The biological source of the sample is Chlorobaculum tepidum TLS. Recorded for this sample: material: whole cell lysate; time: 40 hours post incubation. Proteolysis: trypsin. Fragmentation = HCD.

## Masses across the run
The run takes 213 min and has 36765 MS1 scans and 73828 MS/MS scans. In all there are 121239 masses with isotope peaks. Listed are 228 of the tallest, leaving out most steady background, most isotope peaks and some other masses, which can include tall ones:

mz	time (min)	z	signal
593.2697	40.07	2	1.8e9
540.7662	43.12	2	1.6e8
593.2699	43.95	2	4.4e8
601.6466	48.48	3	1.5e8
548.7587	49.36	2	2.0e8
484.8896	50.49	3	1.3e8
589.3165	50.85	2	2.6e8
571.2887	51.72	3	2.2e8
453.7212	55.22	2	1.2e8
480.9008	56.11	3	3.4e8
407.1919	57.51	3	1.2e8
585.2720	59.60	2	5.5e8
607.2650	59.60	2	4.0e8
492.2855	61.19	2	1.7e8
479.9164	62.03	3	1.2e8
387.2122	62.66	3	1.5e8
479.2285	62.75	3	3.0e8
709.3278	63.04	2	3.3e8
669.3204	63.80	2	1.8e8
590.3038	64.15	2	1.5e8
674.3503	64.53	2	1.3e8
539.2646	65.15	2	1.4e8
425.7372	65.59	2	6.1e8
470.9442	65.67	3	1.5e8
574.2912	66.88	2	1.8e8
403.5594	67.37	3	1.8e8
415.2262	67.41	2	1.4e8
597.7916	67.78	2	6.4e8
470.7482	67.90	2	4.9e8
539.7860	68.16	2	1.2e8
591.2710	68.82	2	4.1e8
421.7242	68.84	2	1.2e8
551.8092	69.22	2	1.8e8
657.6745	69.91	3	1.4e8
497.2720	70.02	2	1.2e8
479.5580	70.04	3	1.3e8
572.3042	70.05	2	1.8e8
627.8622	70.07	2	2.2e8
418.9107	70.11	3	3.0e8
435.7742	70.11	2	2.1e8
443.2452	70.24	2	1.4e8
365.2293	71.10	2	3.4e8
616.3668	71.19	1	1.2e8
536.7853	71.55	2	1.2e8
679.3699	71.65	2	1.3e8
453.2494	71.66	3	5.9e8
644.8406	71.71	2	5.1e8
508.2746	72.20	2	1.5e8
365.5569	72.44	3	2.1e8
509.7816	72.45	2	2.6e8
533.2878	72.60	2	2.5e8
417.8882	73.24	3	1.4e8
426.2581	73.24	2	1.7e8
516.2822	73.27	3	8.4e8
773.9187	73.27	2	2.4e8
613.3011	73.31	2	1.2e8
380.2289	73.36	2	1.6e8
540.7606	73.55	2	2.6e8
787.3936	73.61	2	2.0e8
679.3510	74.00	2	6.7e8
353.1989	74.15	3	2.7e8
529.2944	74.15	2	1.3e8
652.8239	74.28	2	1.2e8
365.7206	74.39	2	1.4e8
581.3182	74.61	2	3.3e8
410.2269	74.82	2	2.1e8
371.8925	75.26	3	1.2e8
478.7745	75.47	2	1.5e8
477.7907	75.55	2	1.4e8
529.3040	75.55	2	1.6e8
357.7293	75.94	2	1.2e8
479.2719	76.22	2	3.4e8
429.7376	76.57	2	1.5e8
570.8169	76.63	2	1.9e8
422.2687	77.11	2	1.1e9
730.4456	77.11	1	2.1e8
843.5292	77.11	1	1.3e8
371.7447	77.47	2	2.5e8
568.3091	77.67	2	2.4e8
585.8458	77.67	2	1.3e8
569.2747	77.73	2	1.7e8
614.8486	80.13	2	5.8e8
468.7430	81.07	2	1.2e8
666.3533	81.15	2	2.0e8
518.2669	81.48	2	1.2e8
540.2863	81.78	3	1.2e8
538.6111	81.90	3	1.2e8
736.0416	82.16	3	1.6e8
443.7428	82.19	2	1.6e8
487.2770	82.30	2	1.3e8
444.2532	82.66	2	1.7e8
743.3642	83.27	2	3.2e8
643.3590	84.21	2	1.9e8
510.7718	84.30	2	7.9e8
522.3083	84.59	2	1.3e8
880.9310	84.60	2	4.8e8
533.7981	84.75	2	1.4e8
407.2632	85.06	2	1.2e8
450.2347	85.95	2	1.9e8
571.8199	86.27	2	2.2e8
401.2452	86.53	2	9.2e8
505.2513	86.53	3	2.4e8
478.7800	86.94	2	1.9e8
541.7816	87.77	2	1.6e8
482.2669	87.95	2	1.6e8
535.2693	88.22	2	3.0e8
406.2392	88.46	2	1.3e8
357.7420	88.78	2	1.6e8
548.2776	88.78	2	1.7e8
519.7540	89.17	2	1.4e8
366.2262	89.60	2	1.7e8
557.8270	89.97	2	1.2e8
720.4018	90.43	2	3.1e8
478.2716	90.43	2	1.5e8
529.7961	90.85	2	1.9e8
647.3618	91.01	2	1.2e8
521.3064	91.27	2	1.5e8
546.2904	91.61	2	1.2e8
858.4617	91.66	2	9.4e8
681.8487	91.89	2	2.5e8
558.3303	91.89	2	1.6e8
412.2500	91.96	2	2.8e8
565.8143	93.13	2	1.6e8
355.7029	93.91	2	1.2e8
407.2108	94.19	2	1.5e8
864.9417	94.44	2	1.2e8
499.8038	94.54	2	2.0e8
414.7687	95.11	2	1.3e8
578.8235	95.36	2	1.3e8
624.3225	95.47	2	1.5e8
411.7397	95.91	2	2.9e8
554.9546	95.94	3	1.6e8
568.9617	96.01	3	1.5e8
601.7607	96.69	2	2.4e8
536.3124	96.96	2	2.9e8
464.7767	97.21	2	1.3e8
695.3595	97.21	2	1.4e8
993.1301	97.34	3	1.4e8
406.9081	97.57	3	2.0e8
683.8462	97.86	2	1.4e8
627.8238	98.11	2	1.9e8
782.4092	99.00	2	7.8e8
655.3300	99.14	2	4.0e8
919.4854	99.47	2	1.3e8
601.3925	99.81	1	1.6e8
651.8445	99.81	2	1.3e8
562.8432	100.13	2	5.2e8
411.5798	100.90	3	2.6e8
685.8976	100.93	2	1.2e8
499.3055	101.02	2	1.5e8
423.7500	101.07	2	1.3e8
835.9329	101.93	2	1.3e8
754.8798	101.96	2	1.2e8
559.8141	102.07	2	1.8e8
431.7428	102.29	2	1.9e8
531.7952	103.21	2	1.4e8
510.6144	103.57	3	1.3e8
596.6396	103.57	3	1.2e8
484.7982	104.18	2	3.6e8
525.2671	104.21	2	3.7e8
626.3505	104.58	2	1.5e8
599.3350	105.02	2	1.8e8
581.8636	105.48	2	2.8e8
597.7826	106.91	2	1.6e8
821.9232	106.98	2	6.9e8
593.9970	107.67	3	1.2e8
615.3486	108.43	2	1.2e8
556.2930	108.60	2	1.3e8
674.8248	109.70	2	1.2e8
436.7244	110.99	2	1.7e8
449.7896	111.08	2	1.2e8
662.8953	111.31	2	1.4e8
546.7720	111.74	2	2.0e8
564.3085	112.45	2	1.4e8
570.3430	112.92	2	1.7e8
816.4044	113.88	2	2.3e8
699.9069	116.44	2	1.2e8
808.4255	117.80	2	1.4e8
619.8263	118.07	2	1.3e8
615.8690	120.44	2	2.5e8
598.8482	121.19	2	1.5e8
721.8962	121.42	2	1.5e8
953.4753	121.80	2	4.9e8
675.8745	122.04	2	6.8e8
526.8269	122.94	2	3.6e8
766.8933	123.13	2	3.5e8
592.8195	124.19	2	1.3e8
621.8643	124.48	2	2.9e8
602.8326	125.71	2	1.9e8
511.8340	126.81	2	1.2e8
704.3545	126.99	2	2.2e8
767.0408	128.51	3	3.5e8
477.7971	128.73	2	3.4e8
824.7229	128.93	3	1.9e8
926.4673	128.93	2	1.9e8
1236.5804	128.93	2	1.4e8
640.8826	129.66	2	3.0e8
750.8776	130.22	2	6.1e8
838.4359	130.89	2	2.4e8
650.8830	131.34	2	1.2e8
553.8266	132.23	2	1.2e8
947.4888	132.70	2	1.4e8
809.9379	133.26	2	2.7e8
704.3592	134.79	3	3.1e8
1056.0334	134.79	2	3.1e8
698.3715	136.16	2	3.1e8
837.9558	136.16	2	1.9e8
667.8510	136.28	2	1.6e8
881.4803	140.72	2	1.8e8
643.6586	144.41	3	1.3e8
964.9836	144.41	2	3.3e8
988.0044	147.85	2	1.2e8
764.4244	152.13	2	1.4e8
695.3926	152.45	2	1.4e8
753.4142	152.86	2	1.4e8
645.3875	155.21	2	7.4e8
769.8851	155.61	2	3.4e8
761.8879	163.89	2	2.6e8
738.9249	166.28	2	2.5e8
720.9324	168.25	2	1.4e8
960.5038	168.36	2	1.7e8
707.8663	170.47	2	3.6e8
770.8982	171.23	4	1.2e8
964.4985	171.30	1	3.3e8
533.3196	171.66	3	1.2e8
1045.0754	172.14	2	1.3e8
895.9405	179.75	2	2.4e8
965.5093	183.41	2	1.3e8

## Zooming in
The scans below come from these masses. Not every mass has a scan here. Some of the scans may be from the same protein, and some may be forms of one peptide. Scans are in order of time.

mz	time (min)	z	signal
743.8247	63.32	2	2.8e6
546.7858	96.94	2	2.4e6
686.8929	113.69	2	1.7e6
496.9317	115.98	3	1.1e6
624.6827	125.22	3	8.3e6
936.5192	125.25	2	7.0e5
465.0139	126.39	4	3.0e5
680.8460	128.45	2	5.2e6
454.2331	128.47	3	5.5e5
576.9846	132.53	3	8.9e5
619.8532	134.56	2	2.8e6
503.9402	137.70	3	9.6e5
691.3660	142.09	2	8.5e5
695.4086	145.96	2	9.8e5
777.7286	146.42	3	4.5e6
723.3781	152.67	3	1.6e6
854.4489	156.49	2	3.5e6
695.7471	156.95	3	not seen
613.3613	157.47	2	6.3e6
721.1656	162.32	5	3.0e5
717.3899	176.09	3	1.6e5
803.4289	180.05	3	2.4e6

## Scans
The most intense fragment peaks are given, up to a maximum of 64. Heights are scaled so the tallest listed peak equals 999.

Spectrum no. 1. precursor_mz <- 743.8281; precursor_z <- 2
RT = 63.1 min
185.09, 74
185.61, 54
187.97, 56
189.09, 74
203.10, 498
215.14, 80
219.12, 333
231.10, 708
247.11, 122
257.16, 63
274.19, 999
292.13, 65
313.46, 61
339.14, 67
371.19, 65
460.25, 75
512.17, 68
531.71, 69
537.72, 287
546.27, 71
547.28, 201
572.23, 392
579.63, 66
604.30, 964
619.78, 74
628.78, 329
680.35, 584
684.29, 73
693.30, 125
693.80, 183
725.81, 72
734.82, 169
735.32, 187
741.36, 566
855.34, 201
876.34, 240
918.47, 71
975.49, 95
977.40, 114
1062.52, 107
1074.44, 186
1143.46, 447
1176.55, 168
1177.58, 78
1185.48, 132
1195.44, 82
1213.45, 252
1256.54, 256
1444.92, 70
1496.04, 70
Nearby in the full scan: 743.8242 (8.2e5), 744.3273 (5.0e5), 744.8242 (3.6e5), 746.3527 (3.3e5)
Ranking: unassigned

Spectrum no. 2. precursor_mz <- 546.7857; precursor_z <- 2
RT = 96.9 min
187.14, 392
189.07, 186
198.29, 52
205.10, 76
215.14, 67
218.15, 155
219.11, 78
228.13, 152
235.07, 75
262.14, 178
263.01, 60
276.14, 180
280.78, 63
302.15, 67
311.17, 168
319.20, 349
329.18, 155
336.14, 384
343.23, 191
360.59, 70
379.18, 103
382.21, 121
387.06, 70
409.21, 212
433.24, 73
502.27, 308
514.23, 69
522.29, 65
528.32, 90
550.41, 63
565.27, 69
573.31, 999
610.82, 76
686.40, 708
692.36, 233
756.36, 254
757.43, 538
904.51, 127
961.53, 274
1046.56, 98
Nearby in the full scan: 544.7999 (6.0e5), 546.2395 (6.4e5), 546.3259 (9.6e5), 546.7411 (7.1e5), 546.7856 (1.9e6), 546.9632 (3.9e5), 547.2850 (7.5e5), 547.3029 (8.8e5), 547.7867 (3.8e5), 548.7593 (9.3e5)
Ranking:
1. MGFAIAANAAR 99%
Source protein: Coenzyme A biosynthesis bifunctional protein CoaBC (dfp, Q8KFW3)
Matched peaks: y6 at 573.31, y7 at 686.40, y8 at 757.43, b3 at 336.14, y5 at 502.27, y10 at 961.53, b2 at 189.07, internal GFA at 276.14, y9 at 904.51, internal FA at 219.11, internal GF at 205.10

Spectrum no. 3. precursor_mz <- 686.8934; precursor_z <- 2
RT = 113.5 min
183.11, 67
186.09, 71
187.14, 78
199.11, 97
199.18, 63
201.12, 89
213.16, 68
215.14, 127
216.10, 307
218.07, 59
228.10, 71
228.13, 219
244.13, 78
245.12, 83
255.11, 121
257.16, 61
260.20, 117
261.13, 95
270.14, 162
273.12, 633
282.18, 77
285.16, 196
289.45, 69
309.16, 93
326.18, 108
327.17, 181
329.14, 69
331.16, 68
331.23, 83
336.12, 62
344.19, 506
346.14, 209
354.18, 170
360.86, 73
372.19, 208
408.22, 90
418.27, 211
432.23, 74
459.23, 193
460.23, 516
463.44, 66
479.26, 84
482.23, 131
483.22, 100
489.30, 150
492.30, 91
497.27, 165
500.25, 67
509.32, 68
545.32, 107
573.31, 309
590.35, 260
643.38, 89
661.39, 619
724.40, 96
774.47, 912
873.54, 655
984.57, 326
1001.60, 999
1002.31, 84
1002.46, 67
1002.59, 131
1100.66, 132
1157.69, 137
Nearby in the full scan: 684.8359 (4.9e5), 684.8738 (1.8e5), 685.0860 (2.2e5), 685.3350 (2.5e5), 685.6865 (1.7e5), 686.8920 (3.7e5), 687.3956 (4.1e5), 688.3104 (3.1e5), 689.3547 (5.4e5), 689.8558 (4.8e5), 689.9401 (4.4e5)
Ranking:
1. SGAGVQVLATASALK 99%
Source protein: Coenzyme A biosynthesis bifunctional protein CoaBC (dfp, Q8KFW3)
Matched peaks: y10 at 1001.60, y8 at 774.47, y9 at 873.54, b4 at 273.12, y7 at 661.39, a5 at 344.19, y10-NH3 at 984.57, b3 at 216.10, y6 at 590.35, internal VQ at 228.13, y4 at 418.27, b5 at 372.19, internal GVQ at 285.16, b5-H2O at 354.18, y5 at 489.30, y12 at 1157.69, y11 at 1100.66, b6-H2O at 482.23, b4-H2O at 255.11, y2 at 260.20, b6-NH3 at 483.22, y10-H2O^2 at 492.30, y14^2 at 643.38, a4 at 245.12, y3 at 331.23, internal ATA at 244.13, internal GAG at 186.09, internal VL at 213.16, internal ATAS at 331.16, b6 at 500.25

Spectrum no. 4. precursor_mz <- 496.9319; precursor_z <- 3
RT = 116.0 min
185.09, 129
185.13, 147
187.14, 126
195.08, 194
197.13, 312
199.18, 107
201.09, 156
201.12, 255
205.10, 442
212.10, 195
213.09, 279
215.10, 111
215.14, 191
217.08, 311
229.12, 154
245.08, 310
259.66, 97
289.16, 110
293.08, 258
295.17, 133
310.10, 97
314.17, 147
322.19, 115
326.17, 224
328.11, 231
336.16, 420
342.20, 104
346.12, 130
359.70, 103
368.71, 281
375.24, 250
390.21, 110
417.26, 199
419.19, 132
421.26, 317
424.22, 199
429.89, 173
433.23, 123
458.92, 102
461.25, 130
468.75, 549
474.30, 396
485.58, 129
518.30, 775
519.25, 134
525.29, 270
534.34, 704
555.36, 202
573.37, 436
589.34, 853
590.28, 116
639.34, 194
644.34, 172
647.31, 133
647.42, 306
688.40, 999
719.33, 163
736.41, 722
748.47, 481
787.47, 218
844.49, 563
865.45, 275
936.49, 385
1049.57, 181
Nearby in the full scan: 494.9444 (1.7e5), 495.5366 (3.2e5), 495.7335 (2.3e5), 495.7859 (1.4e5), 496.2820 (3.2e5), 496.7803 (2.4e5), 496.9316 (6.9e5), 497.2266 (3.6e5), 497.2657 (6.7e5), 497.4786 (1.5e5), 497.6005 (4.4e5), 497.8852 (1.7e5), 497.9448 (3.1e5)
Ranking:
1. NPDILAEFATNRK 99%
Source protein: Coenzyme A biosynthesis bifunctional protein CoaBC (dfp, Q8KFW3)
Matched peaks: y5 at 589.34, y4 at 518.30, y6 at 736.41, y8^2 at 468.75, y8 at 936.49, y6^2 at 368.71, y7 at 865.45, y9^2 at 525.29, internal PDI at 326.17, y7-H2O^2 at 424.22, y3 at 417.26, b2 at 212.10, b2-NH3 at 195.08, y11^2 at 639.34, y9 at 1049.57, internal LAE at 314.17, y5^2 at 295.17, y7^2 at 433.23, internal DIL at 342.20, y6-H2O^2 at 359.70, y12^3 at 458.92, y4^2 at 259.66, b3-NH3 at 310.10
Further peaks fit a co-eluting peptide: FGVDVVSIR/2 at m/z 496.28, with b2 at 205.10, y3 at 375.24, b4 at 419.19, y4 at 474.30, y5 at 573.37, y6 at 688.40, y7 at 787.47, y8 at 844.49

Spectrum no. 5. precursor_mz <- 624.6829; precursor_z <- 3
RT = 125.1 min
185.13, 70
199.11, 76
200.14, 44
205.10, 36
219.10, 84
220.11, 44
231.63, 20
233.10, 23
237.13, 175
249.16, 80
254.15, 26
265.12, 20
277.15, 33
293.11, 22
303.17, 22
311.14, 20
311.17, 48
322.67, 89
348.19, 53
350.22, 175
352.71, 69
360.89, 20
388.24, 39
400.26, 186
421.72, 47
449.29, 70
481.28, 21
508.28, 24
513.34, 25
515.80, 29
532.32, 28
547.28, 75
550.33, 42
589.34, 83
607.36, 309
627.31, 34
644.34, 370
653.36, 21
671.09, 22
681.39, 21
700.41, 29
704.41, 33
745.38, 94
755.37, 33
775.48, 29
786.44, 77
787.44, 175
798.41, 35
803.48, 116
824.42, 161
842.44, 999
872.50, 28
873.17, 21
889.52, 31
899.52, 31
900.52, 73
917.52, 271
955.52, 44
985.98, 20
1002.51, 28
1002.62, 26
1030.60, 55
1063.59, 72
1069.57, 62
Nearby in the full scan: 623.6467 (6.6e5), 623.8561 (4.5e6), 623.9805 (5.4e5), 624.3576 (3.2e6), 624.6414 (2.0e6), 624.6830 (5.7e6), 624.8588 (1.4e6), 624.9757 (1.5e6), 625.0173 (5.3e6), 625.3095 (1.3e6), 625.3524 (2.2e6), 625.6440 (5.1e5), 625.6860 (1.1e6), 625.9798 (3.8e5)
Ranking:
1. VHLVTGPVNLPTPSGVER 99%
Source protein: Coenzyme A biosynthesis bifunctional protein CoaBC (dfp, Q8KFW3)
Matched peaks: y8 at 842.44, y6 at 644.34, b6 at 607.36, b9 at 917.52, b3 at 350.22, b2 at 237.13, y8-H2O at 824.42, b8 at 803.48, y7 at 745.38, y6^2 at 322.67, b6-H2O at 589.34, internal PT at 199.11, y5 at 547.28, b4 at 449.29, b7^2 at 352.71, y10 at 1069.57, b10 at 1030.60, internal PVN at 311.17, y8^2 at 421.72, y9 at 955.52, b5 at 550.33, y6-NH3 at 627.31, b7 at 704.41, a9 at 889.52, b9-H2O at 899.52, b10^2 at 515.80, a8 at 775.48, b5-H2O at 532.32, internal GPV at 254.15
Further peaks fit a co-eluting peptide: AIYLSADIPGVK/2 at m/z 623.86, with b2 at 185.13, b3 at 348.19, y4 at 400.26, y5 at 513.34, y8 at 786.44

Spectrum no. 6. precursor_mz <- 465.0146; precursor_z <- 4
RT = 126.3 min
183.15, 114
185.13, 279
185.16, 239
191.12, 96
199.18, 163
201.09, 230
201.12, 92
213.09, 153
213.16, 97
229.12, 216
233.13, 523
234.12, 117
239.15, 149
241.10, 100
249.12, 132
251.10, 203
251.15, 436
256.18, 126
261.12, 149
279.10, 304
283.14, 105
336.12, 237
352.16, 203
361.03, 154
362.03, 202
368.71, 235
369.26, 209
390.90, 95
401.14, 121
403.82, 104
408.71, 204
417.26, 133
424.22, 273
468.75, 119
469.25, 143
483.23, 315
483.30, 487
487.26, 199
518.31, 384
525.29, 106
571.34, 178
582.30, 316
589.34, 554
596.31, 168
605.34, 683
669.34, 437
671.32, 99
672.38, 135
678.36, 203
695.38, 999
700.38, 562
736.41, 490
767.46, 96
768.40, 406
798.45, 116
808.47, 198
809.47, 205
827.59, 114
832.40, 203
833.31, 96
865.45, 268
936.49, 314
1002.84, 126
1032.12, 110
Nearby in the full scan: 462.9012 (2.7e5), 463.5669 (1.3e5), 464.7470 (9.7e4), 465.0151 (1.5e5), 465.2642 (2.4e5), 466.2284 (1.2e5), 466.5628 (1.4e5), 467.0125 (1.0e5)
Relative to scan 4, this peptide measures about 368.26 Da heavier. Recurring here: scan 4's y4, y5, y6, y6^2, y7, y8, y8^2 and y9^2.
Ranking:
1. LVRNPDILAEFATNRK 99%
Source protein: Coenzyme A biosynthesis bifunctional protein CoaBC (dfp, Q8KFW3)
Matched peaks: b6 at 695.38, y5 at 589.34, y6 at 736.41, b4 at 483.30, y4 at 518.31, internal RNPD at 483.23, y8 at 936.49, y7-H2O^2 at 424.22, y7 at 865.45, a2 at 185.16, y6^2 at 368.71, b3 at 369.26, b7 13C at 809.47, b6-NH3 at 678.36, b7 at 808.47, y5-H2O at 571.34, y3 at 417.26, y8^2 at 468.75, y9^2 at 525.29, b2 at 213.16

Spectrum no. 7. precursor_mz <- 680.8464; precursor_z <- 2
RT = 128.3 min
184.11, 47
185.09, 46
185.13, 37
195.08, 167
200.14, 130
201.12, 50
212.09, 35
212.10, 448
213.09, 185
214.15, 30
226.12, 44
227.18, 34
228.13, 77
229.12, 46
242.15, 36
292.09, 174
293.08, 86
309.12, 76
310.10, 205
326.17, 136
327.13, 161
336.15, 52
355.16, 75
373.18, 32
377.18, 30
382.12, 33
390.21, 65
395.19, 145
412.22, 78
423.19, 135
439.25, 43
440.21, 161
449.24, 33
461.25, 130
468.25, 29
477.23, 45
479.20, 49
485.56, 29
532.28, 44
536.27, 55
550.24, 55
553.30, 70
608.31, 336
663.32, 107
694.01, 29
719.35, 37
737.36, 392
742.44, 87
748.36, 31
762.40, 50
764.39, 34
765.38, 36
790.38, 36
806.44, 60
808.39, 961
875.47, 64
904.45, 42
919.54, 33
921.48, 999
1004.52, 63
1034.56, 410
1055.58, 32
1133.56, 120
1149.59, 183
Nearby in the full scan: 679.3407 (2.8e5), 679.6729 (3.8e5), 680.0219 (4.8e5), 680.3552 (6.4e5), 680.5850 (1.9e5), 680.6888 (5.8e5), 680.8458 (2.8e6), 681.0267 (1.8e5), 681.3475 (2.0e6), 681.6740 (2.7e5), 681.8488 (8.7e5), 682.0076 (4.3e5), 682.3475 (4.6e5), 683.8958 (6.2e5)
Compared with scan 4, this peptide measures about 128.10 Da lighter. The peaks in common include scan 4's b2. Shifted by that mass: that scan's y4 to 390.21 (y3 here), y5 to 461.25 (y4 here), y6 to 608.31 (y5 here), y7 to 737.36 (y6 here), y8 to 808.39 (y7 here).
Ranking:
1. NPDILAEFATNR 99%
Source protein: Coenzyme A biosynthesis bifunctional protein CoaBC (dfp, Q8KFW3)
Matched peaks: y8 at 921.48, y7 at 808.39, b2 at 212.10, y9 at 1034.56, y6 at 737.36, y5 at 608.31, b3-NH3 at 310.10, internal PD at 213.09, y10 at 1149.59, b2-NH3 at 195.08, b3 at 327.13, b4 at 440.21, internal PDI at 326.17, b4-NH3 at 423.19, y4 at 461.25, a4 at 412.22, b3-H2O at 309.12, b5 at 553.30, y3 at 390.21, b5-NH3 at 536.27, internal DI-CO at 201.12, a2 at 184.11, internal DI at 229.12, internal PD-CO at 185.09, internal PDIL at 439.25, y8-NH3 at 904.45, internal LA at 185.13, y6-H2O at 719.35, y7-H2O at 790.38, internal IL at 227.18, y3-NH3 at 373.18

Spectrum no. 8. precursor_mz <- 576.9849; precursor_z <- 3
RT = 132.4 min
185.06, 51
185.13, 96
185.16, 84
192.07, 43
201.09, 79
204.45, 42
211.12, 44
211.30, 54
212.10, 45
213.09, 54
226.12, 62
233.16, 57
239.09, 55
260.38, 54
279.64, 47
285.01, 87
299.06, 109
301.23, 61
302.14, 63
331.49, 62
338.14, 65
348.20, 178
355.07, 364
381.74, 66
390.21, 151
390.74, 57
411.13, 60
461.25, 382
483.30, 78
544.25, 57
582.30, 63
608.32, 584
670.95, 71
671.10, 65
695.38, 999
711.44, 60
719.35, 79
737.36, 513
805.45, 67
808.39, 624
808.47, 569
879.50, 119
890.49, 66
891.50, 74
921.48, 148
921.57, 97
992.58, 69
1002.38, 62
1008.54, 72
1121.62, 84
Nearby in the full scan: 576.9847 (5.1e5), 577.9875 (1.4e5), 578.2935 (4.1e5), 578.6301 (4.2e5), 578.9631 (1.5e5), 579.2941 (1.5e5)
Compared with scan 6, the neutral mass is about 128.10 Da lighter. Shared peaks include that scan's b4, b6 and b7. Shifted by that mass: scan 6's y4 to 390.21 (y3 here), y5 to 461.25 (y4 here), y6 to 608.32 (y5 here), y7 to 737.36 (y6 here), y8 to 808.39 (y7 here).
Ranking:
1. LVRNPDILAEFATNR 99%
Source protein: Coenzyme A biosynthesis bifunctional protein CoaBC (dfp, Q8KFW3)
Matched peaks: b6 at 695.38, y7 at 808.39, y5 at 608.32, b7 at 808.47, y6 at 737.36, y4 at 461.25, b6^2 at 348.20, y3 at 390.21, y8 at 921.48, internal LA at 185.13, b10 at 1121.62, a2 at 185.16, internal AE at 201.09, y6-H2O at 719.35, b4 at 483.30, b9 at 992.58, internal PD at 213.09, internal NP at 212.10

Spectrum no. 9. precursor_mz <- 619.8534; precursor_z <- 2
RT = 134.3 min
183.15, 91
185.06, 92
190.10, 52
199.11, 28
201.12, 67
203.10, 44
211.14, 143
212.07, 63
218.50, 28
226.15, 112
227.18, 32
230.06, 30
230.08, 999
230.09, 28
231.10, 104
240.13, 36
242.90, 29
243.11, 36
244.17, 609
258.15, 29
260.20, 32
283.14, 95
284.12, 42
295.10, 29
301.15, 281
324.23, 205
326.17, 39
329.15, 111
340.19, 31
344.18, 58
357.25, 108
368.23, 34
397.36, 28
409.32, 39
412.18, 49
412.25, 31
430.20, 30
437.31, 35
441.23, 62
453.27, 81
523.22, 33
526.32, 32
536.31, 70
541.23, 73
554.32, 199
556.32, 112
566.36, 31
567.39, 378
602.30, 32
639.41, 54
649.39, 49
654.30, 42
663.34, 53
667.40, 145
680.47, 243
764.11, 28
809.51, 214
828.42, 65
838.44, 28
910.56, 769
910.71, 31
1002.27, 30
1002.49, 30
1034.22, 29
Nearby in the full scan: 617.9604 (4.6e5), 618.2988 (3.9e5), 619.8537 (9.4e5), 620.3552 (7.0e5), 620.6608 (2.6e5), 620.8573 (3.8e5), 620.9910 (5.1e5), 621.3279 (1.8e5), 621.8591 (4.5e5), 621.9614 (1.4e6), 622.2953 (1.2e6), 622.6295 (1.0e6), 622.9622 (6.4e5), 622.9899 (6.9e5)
Ranking:
1. DGGVTELPLLPK 99%
Source protein: Coenzyme A biosynthesis bifunctional protein CoaBC (dfp, Q8KFW3)
Matched peaks: b3 at 230.08, y8 at 910.56, y2 at 244.17, y5 at 567.39, a4 at 301.15, y6 at 680.47, y7 at 809.51, internal LPL at 324.23, internal LP at 211.14, y2-H2O at 226.15, b4 at 329.15, y3 at 357.25, internal TE at 231.10, internal LP-CO at 183.15, internal ELPL at 453.27, b6-H2O at 541.23, internal VT at 201.12, b3-H2O at 212.07, internal TELP at 441.23, internal TEL at 344.18, b5-H2O at 412.18, internal TE-CO at 203.10, b7-H2O at 654.30, internal TEL-H2O at 326.17, internal GVT-H2O at 240.13, internal LPLL at 437.31, internal LL at 227.18, internal ELP at 340.19, b5 at 430.20, internal GVT at 258.15

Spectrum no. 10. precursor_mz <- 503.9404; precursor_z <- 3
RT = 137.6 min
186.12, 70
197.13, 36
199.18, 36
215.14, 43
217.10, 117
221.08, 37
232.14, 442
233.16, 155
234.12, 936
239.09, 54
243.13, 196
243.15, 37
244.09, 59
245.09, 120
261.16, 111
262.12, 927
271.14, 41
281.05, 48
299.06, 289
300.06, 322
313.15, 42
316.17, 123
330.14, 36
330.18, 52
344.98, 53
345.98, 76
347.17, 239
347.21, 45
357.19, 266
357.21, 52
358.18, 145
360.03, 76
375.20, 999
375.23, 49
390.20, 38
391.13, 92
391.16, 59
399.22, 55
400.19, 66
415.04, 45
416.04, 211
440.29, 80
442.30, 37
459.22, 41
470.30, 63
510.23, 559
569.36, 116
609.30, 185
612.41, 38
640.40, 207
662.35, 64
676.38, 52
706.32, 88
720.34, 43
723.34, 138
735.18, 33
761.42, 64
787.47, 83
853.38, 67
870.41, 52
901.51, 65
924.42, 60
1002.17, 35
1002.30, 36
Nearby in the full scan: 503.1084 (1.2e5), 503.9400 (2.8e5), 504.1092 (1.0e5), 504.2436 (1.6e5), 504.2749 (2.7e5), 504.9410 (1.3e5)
Ranking:
1. KLDLVAFNVYDGR 99%
Source protein: Coenzyme A biosynthesis bifunctional protein CoaBC (dfp, Q8KFW3)
Matched peaks: y4 at 510.23, y2 at 232.14, y3 at 347.17, b6 at 640.40, y5 at 609.30, y6 at 723.34, b5 at 569.36, y6-NH3 at 706.32, b7 at 787.47, y7-NH3 at 853.38, b8 at 901.51, b4 at 470.30, y8-NH3 at 924.42, internal DLVA at 399.22, b3 at 357.21, y7 at 870.41, a6 at 612.41, a4 at 442.30, y3-NH3 at 330.14

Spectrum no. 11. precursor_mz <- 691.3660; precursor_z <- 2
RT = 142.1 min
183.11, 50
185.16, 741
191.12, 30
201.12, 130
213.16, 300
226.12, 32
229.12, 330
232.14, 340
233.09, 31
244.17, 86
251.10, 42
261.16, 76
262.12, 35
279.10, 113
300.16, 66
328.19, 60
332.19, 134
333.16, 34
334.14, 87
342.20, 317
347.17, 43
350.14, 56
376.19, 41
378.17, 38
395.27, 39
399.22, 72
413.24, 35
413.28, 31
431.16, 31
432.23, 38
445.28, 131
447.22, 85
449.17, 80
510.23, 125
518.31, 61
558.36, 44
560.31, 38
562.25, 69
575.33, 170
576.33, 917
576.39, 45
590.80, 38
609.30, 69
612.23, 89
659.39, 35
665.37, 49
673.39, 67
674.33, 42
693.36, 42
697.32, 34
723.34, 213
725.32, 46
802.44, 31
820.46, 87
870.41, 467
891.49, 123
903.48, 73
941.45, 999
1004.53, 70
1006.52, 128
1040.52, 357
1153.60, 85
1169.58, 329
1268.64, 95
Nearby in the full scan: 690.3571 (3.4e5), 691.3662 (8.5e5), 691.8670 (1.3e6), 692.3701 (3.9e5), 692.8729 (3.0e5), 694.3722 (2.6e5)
Against scan 10, this peptide measures about 128.08 Da lighter. The peaks in common include that scan's y2, y3, y4, y5, y6 and y7.
Ranking:
1. LDLVAFNVYDGR 90%
Source protein: Coenzyme A biosynthesis bifunctional protein CoaBC (dfp, Q8KFW3)
Matched peaks: y8 at 941.45, internal LV-CO at 185.16, y7 at 870.41, y9 at 1040.52, y2 at 232.14, b2 at 229.12, b3 at 342.20, internal LV at 213.16, y6 at 723.34, a2 at 201.12, y4 at 510.23, internal YD at 279.10, y10 at 1153.60, internal DLVA at 399.22, y5 at 609.30, internal DLV at 328.19, y3 at 347.17, internal YD-CO at 251.10, internal VAFN at 432.23, internal VYD at 378.17, internal FN at 262.12, internal AFN at 333.16

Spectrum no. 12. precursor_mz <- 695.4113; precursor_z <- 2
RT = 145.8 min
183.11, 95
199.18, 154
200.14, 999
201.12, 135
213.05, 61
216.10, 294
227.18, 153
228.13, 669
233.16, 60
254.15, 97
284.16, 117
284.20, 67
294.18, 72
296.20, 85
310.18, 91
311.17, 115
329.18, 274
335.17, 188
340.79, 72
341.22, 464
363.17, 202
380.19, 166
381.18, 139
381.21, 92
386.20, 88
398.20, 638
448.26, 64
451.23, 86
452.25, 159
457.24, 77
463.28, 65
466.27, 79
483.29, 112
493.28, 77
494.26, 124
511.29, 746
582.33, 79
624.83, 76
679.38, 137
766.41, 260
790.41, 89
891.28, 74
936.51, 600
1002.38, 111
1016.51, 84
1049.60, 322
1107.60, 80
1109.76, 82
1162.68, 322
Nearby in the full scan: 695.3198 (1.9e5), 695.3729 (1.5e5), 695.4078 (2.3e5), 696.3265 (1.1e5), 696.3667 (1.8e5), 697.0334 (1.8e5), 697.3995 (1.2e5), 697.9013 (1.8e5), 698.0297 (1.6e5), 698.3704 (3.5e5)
Ranking:
1. NILLGISGGIAAYK 99%
Source protein: Coenzyme A biosynthesis bifunctional protein CoaBC (dfp, Q8KFW3)
Matched peaks: a2 at 200.14, b2 at 228.13, y10 at 936.51, b3 at 341.22, y11 at 1049.60, y12 at 1162.68, y8 at 766.41, y4 at 452.25, internal IL-CO at 199.18, internal IL at 227.18, y7 at 679.38, internal IS at 201.12, internal IS-H2O at 183.11, y3 at 381.21, y2 at 310.18, internal LLG at 284.20

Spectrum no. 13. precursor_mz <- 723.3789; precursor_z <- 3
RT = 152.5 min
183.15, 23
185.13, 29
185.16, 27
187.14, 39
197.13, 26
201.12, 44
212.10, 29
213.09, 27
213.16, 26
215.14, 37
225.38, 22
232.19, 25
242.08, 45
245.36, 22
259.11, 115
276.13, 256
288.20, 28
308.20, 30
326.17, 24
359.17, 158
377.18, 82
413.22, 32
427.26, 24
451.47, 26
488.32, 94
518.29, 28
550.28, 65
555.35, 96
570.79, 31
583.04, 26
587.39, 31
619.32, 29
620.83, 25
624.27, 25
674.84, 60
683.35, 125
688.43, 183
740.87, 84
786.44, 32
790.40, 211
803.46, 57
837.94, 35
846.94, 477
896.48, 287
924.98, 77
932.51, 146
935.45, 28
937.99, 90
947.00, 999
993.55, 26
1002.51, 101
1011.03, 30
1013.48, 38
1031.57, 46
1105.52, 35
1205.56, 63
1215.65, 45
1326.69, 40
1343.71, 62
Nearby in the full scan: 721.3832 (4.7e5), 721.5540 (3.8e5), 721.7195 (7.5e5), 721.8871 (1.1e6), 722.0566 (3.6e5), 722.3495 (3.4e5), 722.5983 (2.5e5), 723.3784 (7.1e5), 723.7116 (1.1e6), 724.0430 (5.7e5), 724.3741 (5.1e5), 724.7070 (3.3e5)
Ranking: none found

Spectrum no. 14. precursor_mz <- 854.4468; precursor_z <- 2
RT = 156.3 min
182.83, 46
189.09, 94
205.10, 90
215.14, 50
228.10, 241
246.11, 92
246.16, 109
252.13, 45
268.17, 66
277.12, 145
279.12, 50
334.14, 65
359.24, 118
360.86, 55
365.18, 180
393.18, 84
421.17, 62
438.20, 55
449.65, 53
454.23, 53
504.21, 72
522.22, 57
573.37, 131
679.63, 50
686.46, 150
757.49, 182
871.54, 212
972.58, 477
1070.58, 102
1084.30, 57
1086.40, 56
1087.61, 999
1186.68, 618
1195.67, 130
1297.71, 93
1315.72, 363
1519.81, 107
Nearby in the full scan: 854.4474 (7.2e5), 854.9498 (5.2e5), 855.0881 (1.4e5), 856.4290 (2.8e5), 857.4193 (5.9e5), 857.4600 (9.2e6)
Ranking:
1. TSGFEVDTNALTLLAR 99%
Source protein: Coenzyme A biosynthesis bifunctional protein CoaBC (dfp, Q8KFW3)
Matched peaks: y10 at 1087.61, y11 at 1186.68, y9 at 972.58, y12 at 1315.72, b3-H2O at 228.10, y8 at 871.54, y7 at 757.49, a4 at 365.18, y6 at 686.46, internal FE at 277.12, y5 at 573.37, y3 at 359.24, y2 at 246.16, y14 at 1519.81, y10-NH3 at 1070.58, b2 at 189.09, y12-H2O at 1297.71, b3 at 246.11, internal GF at 205.10, b4 at 393.18, b5-H2O at 504.21, internal GFE at 334.14, internal SGFE at 421.17, b5 at 522.22, internal LT at 215.14

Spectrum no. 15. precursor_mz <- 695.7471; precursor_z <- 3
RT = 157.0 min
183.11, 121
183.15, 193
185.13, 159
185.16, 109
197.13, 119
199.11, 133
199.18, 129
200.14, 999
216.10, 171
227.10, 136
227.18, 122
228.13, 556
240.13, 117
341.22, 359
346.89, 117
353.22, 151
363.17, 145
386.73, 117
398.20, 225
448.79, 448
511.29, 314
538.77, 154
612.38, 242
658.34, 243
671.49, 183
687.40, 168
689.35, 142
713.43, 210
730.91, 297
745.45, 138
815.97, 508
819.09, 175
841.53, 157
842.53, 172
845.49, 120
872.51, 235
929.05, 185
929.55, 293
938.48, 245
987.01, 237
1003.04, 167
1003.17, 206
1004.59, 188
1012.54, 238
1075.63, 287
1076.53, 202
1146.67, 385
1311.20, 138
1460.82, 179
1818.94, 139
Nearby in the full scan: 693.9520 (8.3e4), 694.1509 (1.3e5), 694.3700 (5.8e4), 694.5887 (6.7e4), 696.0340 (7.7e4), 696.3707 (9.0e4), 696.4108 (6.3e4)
Ranking:
1. NILLGISGGIAAYKTPQLVR isolated at M+1 99%
Source protein: Coenzyme A biosynthesis bifunctional protein CoaBC (dfp, Q8KFW3)
Matched peaks: a2 at 200.14, b2 at 228.13, y16^2 at 815.97, y10 at 1146.67, b3 at 341.22, y14^2 at 730.91, y18^2 13C at 929.55, y9 at 1075.63, y5 at 612.38, y17^2 at 872.51, y6 at 713.43, y8 at 1004.59, y18^2 at 929.05, y14 at 1460.82, y7 13C at 842.53, y13^2 at 687.40, internal IA at 185.13, y7 at 841.53, internal TP at 199.11, internal IL-CO at 199.18, internal IL at 227.18

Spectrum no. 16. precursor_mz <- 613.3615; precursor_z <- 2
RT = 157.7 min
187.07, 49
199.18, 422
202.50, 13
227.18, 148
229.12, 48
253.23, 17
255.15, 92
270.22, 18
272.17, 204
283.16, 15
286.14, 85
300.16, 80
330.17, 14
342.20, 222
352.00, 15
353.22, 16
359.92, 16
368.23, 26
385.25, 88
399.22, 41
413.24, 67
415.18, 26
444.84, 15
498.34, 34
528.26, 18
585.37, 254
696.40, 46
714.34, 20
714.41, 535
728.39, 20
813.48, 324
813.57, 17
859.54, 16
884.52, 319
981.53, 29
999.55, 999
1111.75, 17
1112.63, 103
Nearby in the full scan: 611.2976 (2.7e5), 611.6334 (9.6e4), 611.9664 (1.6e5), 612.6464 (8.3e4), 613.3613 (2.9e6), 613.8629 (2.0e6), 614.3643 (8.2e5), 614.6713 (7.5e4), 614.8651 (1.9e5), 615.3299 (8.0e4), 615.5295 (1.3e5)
Ranking:
1. LLDAVESLLPR 99%
Source protein: Coenzyme A biosynthesis bifunctional protein CoaBC (dfp, Q8KFW3)
Matched peaks: y9 at 999.55, y6 at 714.41, a2 at 199.18, y7 at 813.48, y8 at 884.52, y5 at 585.37, b3 at 342.20, y2 at 272.17, b2 at 227.18, y10 at 1112.63, y2-NH3 at 255.15, y3 at 385.25, internal DAV at 286.14, internal LDA at 300.16, b4 at 413.24, internal DA at 187.07, internal LD at 229.12, y6-H2O at 696.40, internal LDAV at 399.22, y4 at 498.34, y9-H2O at 981.53, y3-NH3 at 368.23, internal DAVE at 415.18, b7 at 728.39, internal ESL at 330.17

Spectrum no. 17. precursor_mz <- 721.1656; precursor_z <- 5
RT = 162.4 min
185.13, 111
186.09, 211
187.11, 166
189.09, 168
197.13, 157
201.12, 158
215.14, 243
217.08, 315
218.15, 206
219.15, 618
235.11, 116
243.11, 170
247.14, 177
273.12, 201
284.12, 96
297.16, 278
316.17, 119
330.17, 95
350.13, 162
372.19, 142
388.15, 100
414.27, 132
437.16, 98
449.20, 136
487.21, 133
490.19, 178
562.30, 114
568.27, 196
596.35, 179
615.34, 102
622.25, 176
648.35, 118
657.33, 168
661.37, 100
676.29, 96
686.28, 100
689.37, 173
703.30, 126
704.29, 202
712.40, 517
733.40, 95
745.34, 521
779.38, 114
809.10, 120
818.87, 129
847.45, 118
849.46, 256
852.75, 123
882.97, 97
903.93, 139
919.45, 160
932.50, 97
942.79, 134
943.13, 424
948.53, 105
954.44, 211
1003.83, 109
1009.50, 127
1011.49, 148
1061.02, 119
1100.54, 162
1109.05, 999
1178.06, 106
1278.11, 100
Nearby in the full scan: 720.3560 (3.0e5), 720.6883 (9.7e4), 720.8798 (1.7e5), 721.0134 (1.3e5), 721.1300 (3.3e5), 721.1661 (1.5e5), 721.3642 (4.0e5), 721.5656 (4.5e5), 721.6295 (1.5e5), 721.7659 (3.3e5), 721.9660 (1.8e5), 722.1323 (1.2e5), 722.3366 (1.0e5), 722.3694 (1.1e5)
Ranking:
1. FVSELSLATVSNHPVLTGIFPSHEAREDEYTR 90%
Source protein: Coenzyme A biosynthesis bifunctional protein CoaBC (dfp, Q8KFW3)
Matched peaks: y19^2 at 1109.05, a2 at 219.15, y12^2 at 745.34, y25^3 13C at 943.13, y16^2 at 954.44, y4 at 568.27, b2 at 247.14, y19-NH3^2 at 1100.54, y15^2 at 903.93, y25^3 at 942.79, y13^2 at 818.87, y27^3 at 1009.50, b3-H2O at 316.17, b8 at 847.45, y22^2 at 1278.11, internal SEL at 330.17
Further peaks fit a co-eluting peptide: ANGVNPVEHVVALDGLSM[+15.9949]IVHPSNPVAK/4 at m/z 720.88, with b2 at 186.09, y2 at 218.15, b3 at 243.11, y4 at 414.27, y6 at 615.34, y7 at 712.40, y8 at 849.46, y9 at 948.53

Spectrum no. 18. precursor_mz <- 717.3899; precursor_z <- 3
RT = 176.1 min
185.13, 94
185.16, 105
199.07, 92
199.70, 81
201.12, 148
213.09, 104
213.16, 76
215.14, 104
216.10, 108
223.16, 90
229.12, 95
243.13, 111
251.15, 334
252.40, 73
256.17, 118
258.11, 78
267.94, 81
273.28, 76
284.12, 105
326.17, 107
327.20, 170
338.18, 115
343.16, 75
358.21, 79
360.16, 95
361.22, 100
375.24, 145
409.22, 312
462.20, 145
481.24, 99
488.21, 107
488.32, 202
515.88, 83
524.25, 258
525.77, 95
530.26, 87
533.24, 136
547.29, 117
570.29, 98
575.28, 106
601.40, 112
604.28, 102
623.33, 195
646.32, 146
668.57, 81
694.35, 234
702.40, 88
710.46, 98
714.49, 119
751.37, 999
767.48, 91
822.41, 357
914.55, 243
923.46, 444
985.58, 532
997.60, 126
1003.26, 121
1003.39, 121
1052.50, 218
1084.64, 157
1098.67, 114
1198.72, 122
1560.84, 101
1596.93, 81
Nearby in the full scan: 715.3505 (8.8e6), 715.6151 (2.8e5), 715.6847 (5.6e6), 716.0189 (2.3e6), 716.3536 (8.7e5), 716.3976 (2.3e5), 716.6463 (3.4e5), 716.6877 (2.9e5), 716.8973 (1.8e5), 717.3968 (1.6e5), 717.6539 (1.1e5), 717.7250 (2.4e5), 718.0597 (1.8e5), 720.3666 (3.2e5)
Ranking:
1. KLGQLAVGFALETAGGIDYAR 99%
Source protein: Coenzyme A biosynthesis bifunctional protein CoaBC (dfp, Q8KFW3)
Matched peaks: y7 at 751.37, b10 at 985.58, y9 at 923.46, y8 at 822.41, y3 at 409.22, y4 at 524.25, b9 at 914.55, y6 at 694.35, y10 at 1052.50, internal ID-CO at 201.12, b8-H2O^2 at 375.24, b11 at 1098.67, internal LE at 243.13, internal LE-CO at 215.14, b7 at 710.46, internal ID at 229.12, internal LA at 185.13, b8 at 767.48, internal GGID at 343.16

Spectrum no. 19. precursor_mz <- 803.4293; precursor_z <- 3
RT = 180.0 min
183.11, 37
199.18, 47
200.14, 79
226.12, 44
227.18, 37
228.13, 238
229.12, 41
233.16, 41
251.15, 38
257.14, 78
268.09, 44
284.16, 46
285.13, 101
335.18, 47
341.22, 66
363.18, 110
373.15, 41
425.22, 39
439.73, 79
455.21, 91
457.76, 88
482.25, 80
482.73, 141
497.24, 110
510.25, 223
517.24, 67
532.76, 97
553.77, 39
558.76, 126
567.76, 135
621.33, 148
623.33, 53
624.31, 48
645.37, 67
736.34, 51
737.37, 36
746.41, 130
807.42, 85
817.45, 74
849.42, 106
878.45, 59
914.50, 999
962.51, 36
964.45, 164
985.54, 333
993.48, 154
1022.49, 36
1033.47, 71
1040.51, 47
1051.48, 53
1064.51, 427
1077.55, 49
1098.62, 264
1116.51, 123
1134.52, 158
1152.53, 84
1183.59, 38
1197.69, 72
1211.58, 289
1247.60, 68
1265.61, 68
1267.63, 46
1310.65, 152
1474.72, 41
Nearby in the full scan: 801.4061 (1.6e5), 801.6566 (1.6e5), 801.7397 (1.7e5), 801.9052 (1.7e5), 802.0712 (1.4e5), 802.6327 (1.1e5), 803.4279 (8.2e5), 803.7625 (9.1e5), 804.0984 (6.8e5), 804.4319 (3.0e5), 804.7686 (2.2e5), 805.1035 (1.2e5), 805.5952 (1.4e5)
Ranking:
1. HIALGEWADAFVIAPATANTLAR 99%
Source protein: Coenzyme A biosynthesis bifunctional protein CoaBC (dfp, Q8KFW3)
Matched peaks: y9 at 914.50, b10 at 1064.51, y10 at 985.54, b11 at 1211.58, y11 at 1098.62, b9 at 993.48, b12 at 1310.65, b6 at 621.33, y7 at 746.41, b9^2 at 497.24, b10^2 at 532.76, y9^2 at 457.76, b7 at 807.42, b8^2 at 439.73, y8 at 817.45, y12 at 1197.69, y6 at 645.37, b8 at 878.45, internal GEW at 373.15, a11 at 1183.59, b2 at 251.15

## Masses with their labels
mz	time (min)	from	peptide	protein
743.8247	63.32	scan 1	unknown	-
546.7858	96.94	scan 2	MGFAIAANAAR	dfp
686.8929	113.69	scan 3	SGAGVQVLATASALK	dfp
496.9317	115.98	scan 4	NPDILAEFATNRK	dfp
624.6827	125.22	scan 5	VHLVTGPVNLPTPSGVER	dfp
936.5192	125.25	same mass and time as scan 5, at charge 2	VHLVTGPVNLPTPSGVER	dfp
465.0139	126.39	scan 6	LVRNPDILAEFATNRK	dfp
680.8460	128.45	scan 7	NPDILAEFATNR	dfp
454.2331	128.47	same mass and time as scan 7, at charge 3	NPDILAEFATNR	dfp
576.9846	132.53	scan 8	LVRNPDILAEFATNR	dfp
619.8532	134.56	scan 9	DGGVTELPLLPK	dfp
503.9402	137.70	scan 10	KLDLVAFNVYDGR	dfp
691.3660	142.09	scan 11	LDLVAFNVYDGR	dfp
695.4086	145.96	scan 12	NILLGISGGIAAYK	dfp
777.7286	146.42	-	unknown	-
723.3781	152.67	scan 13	unknown	-
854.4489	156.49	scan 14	TSGFEVDTNALTLLAR	dfp
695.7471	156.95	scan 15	NILLGISGGIAAYKTPQLVR isolated at M+1	dfp
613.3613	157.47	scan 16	LLDAVESLLPR	dfp
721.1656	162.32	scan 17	FVSELSLATVSNHPVLTGIFPSHEAREDEYTR	dfp
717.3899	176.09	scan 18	KLGQLAVGFALETAGGIDYAR	dfp
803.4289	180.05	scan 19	HIALGEWADAFVIAPATANTLAR	dfp

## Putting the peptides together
- Scans 2, 3, 4, 5, 6, 7, 8, 9, 10, 11, 12, 14, 15, 16, 17, 18 and 19: 17 peptides of Coenzyme A biosynthesis bifunctional protein CoaBC (dfp, Q8KFW3). These scans cover residues 6-25, 30-99, 222-232, 237-254, 307-342, 349-389 and 396-406 of its 406 residues.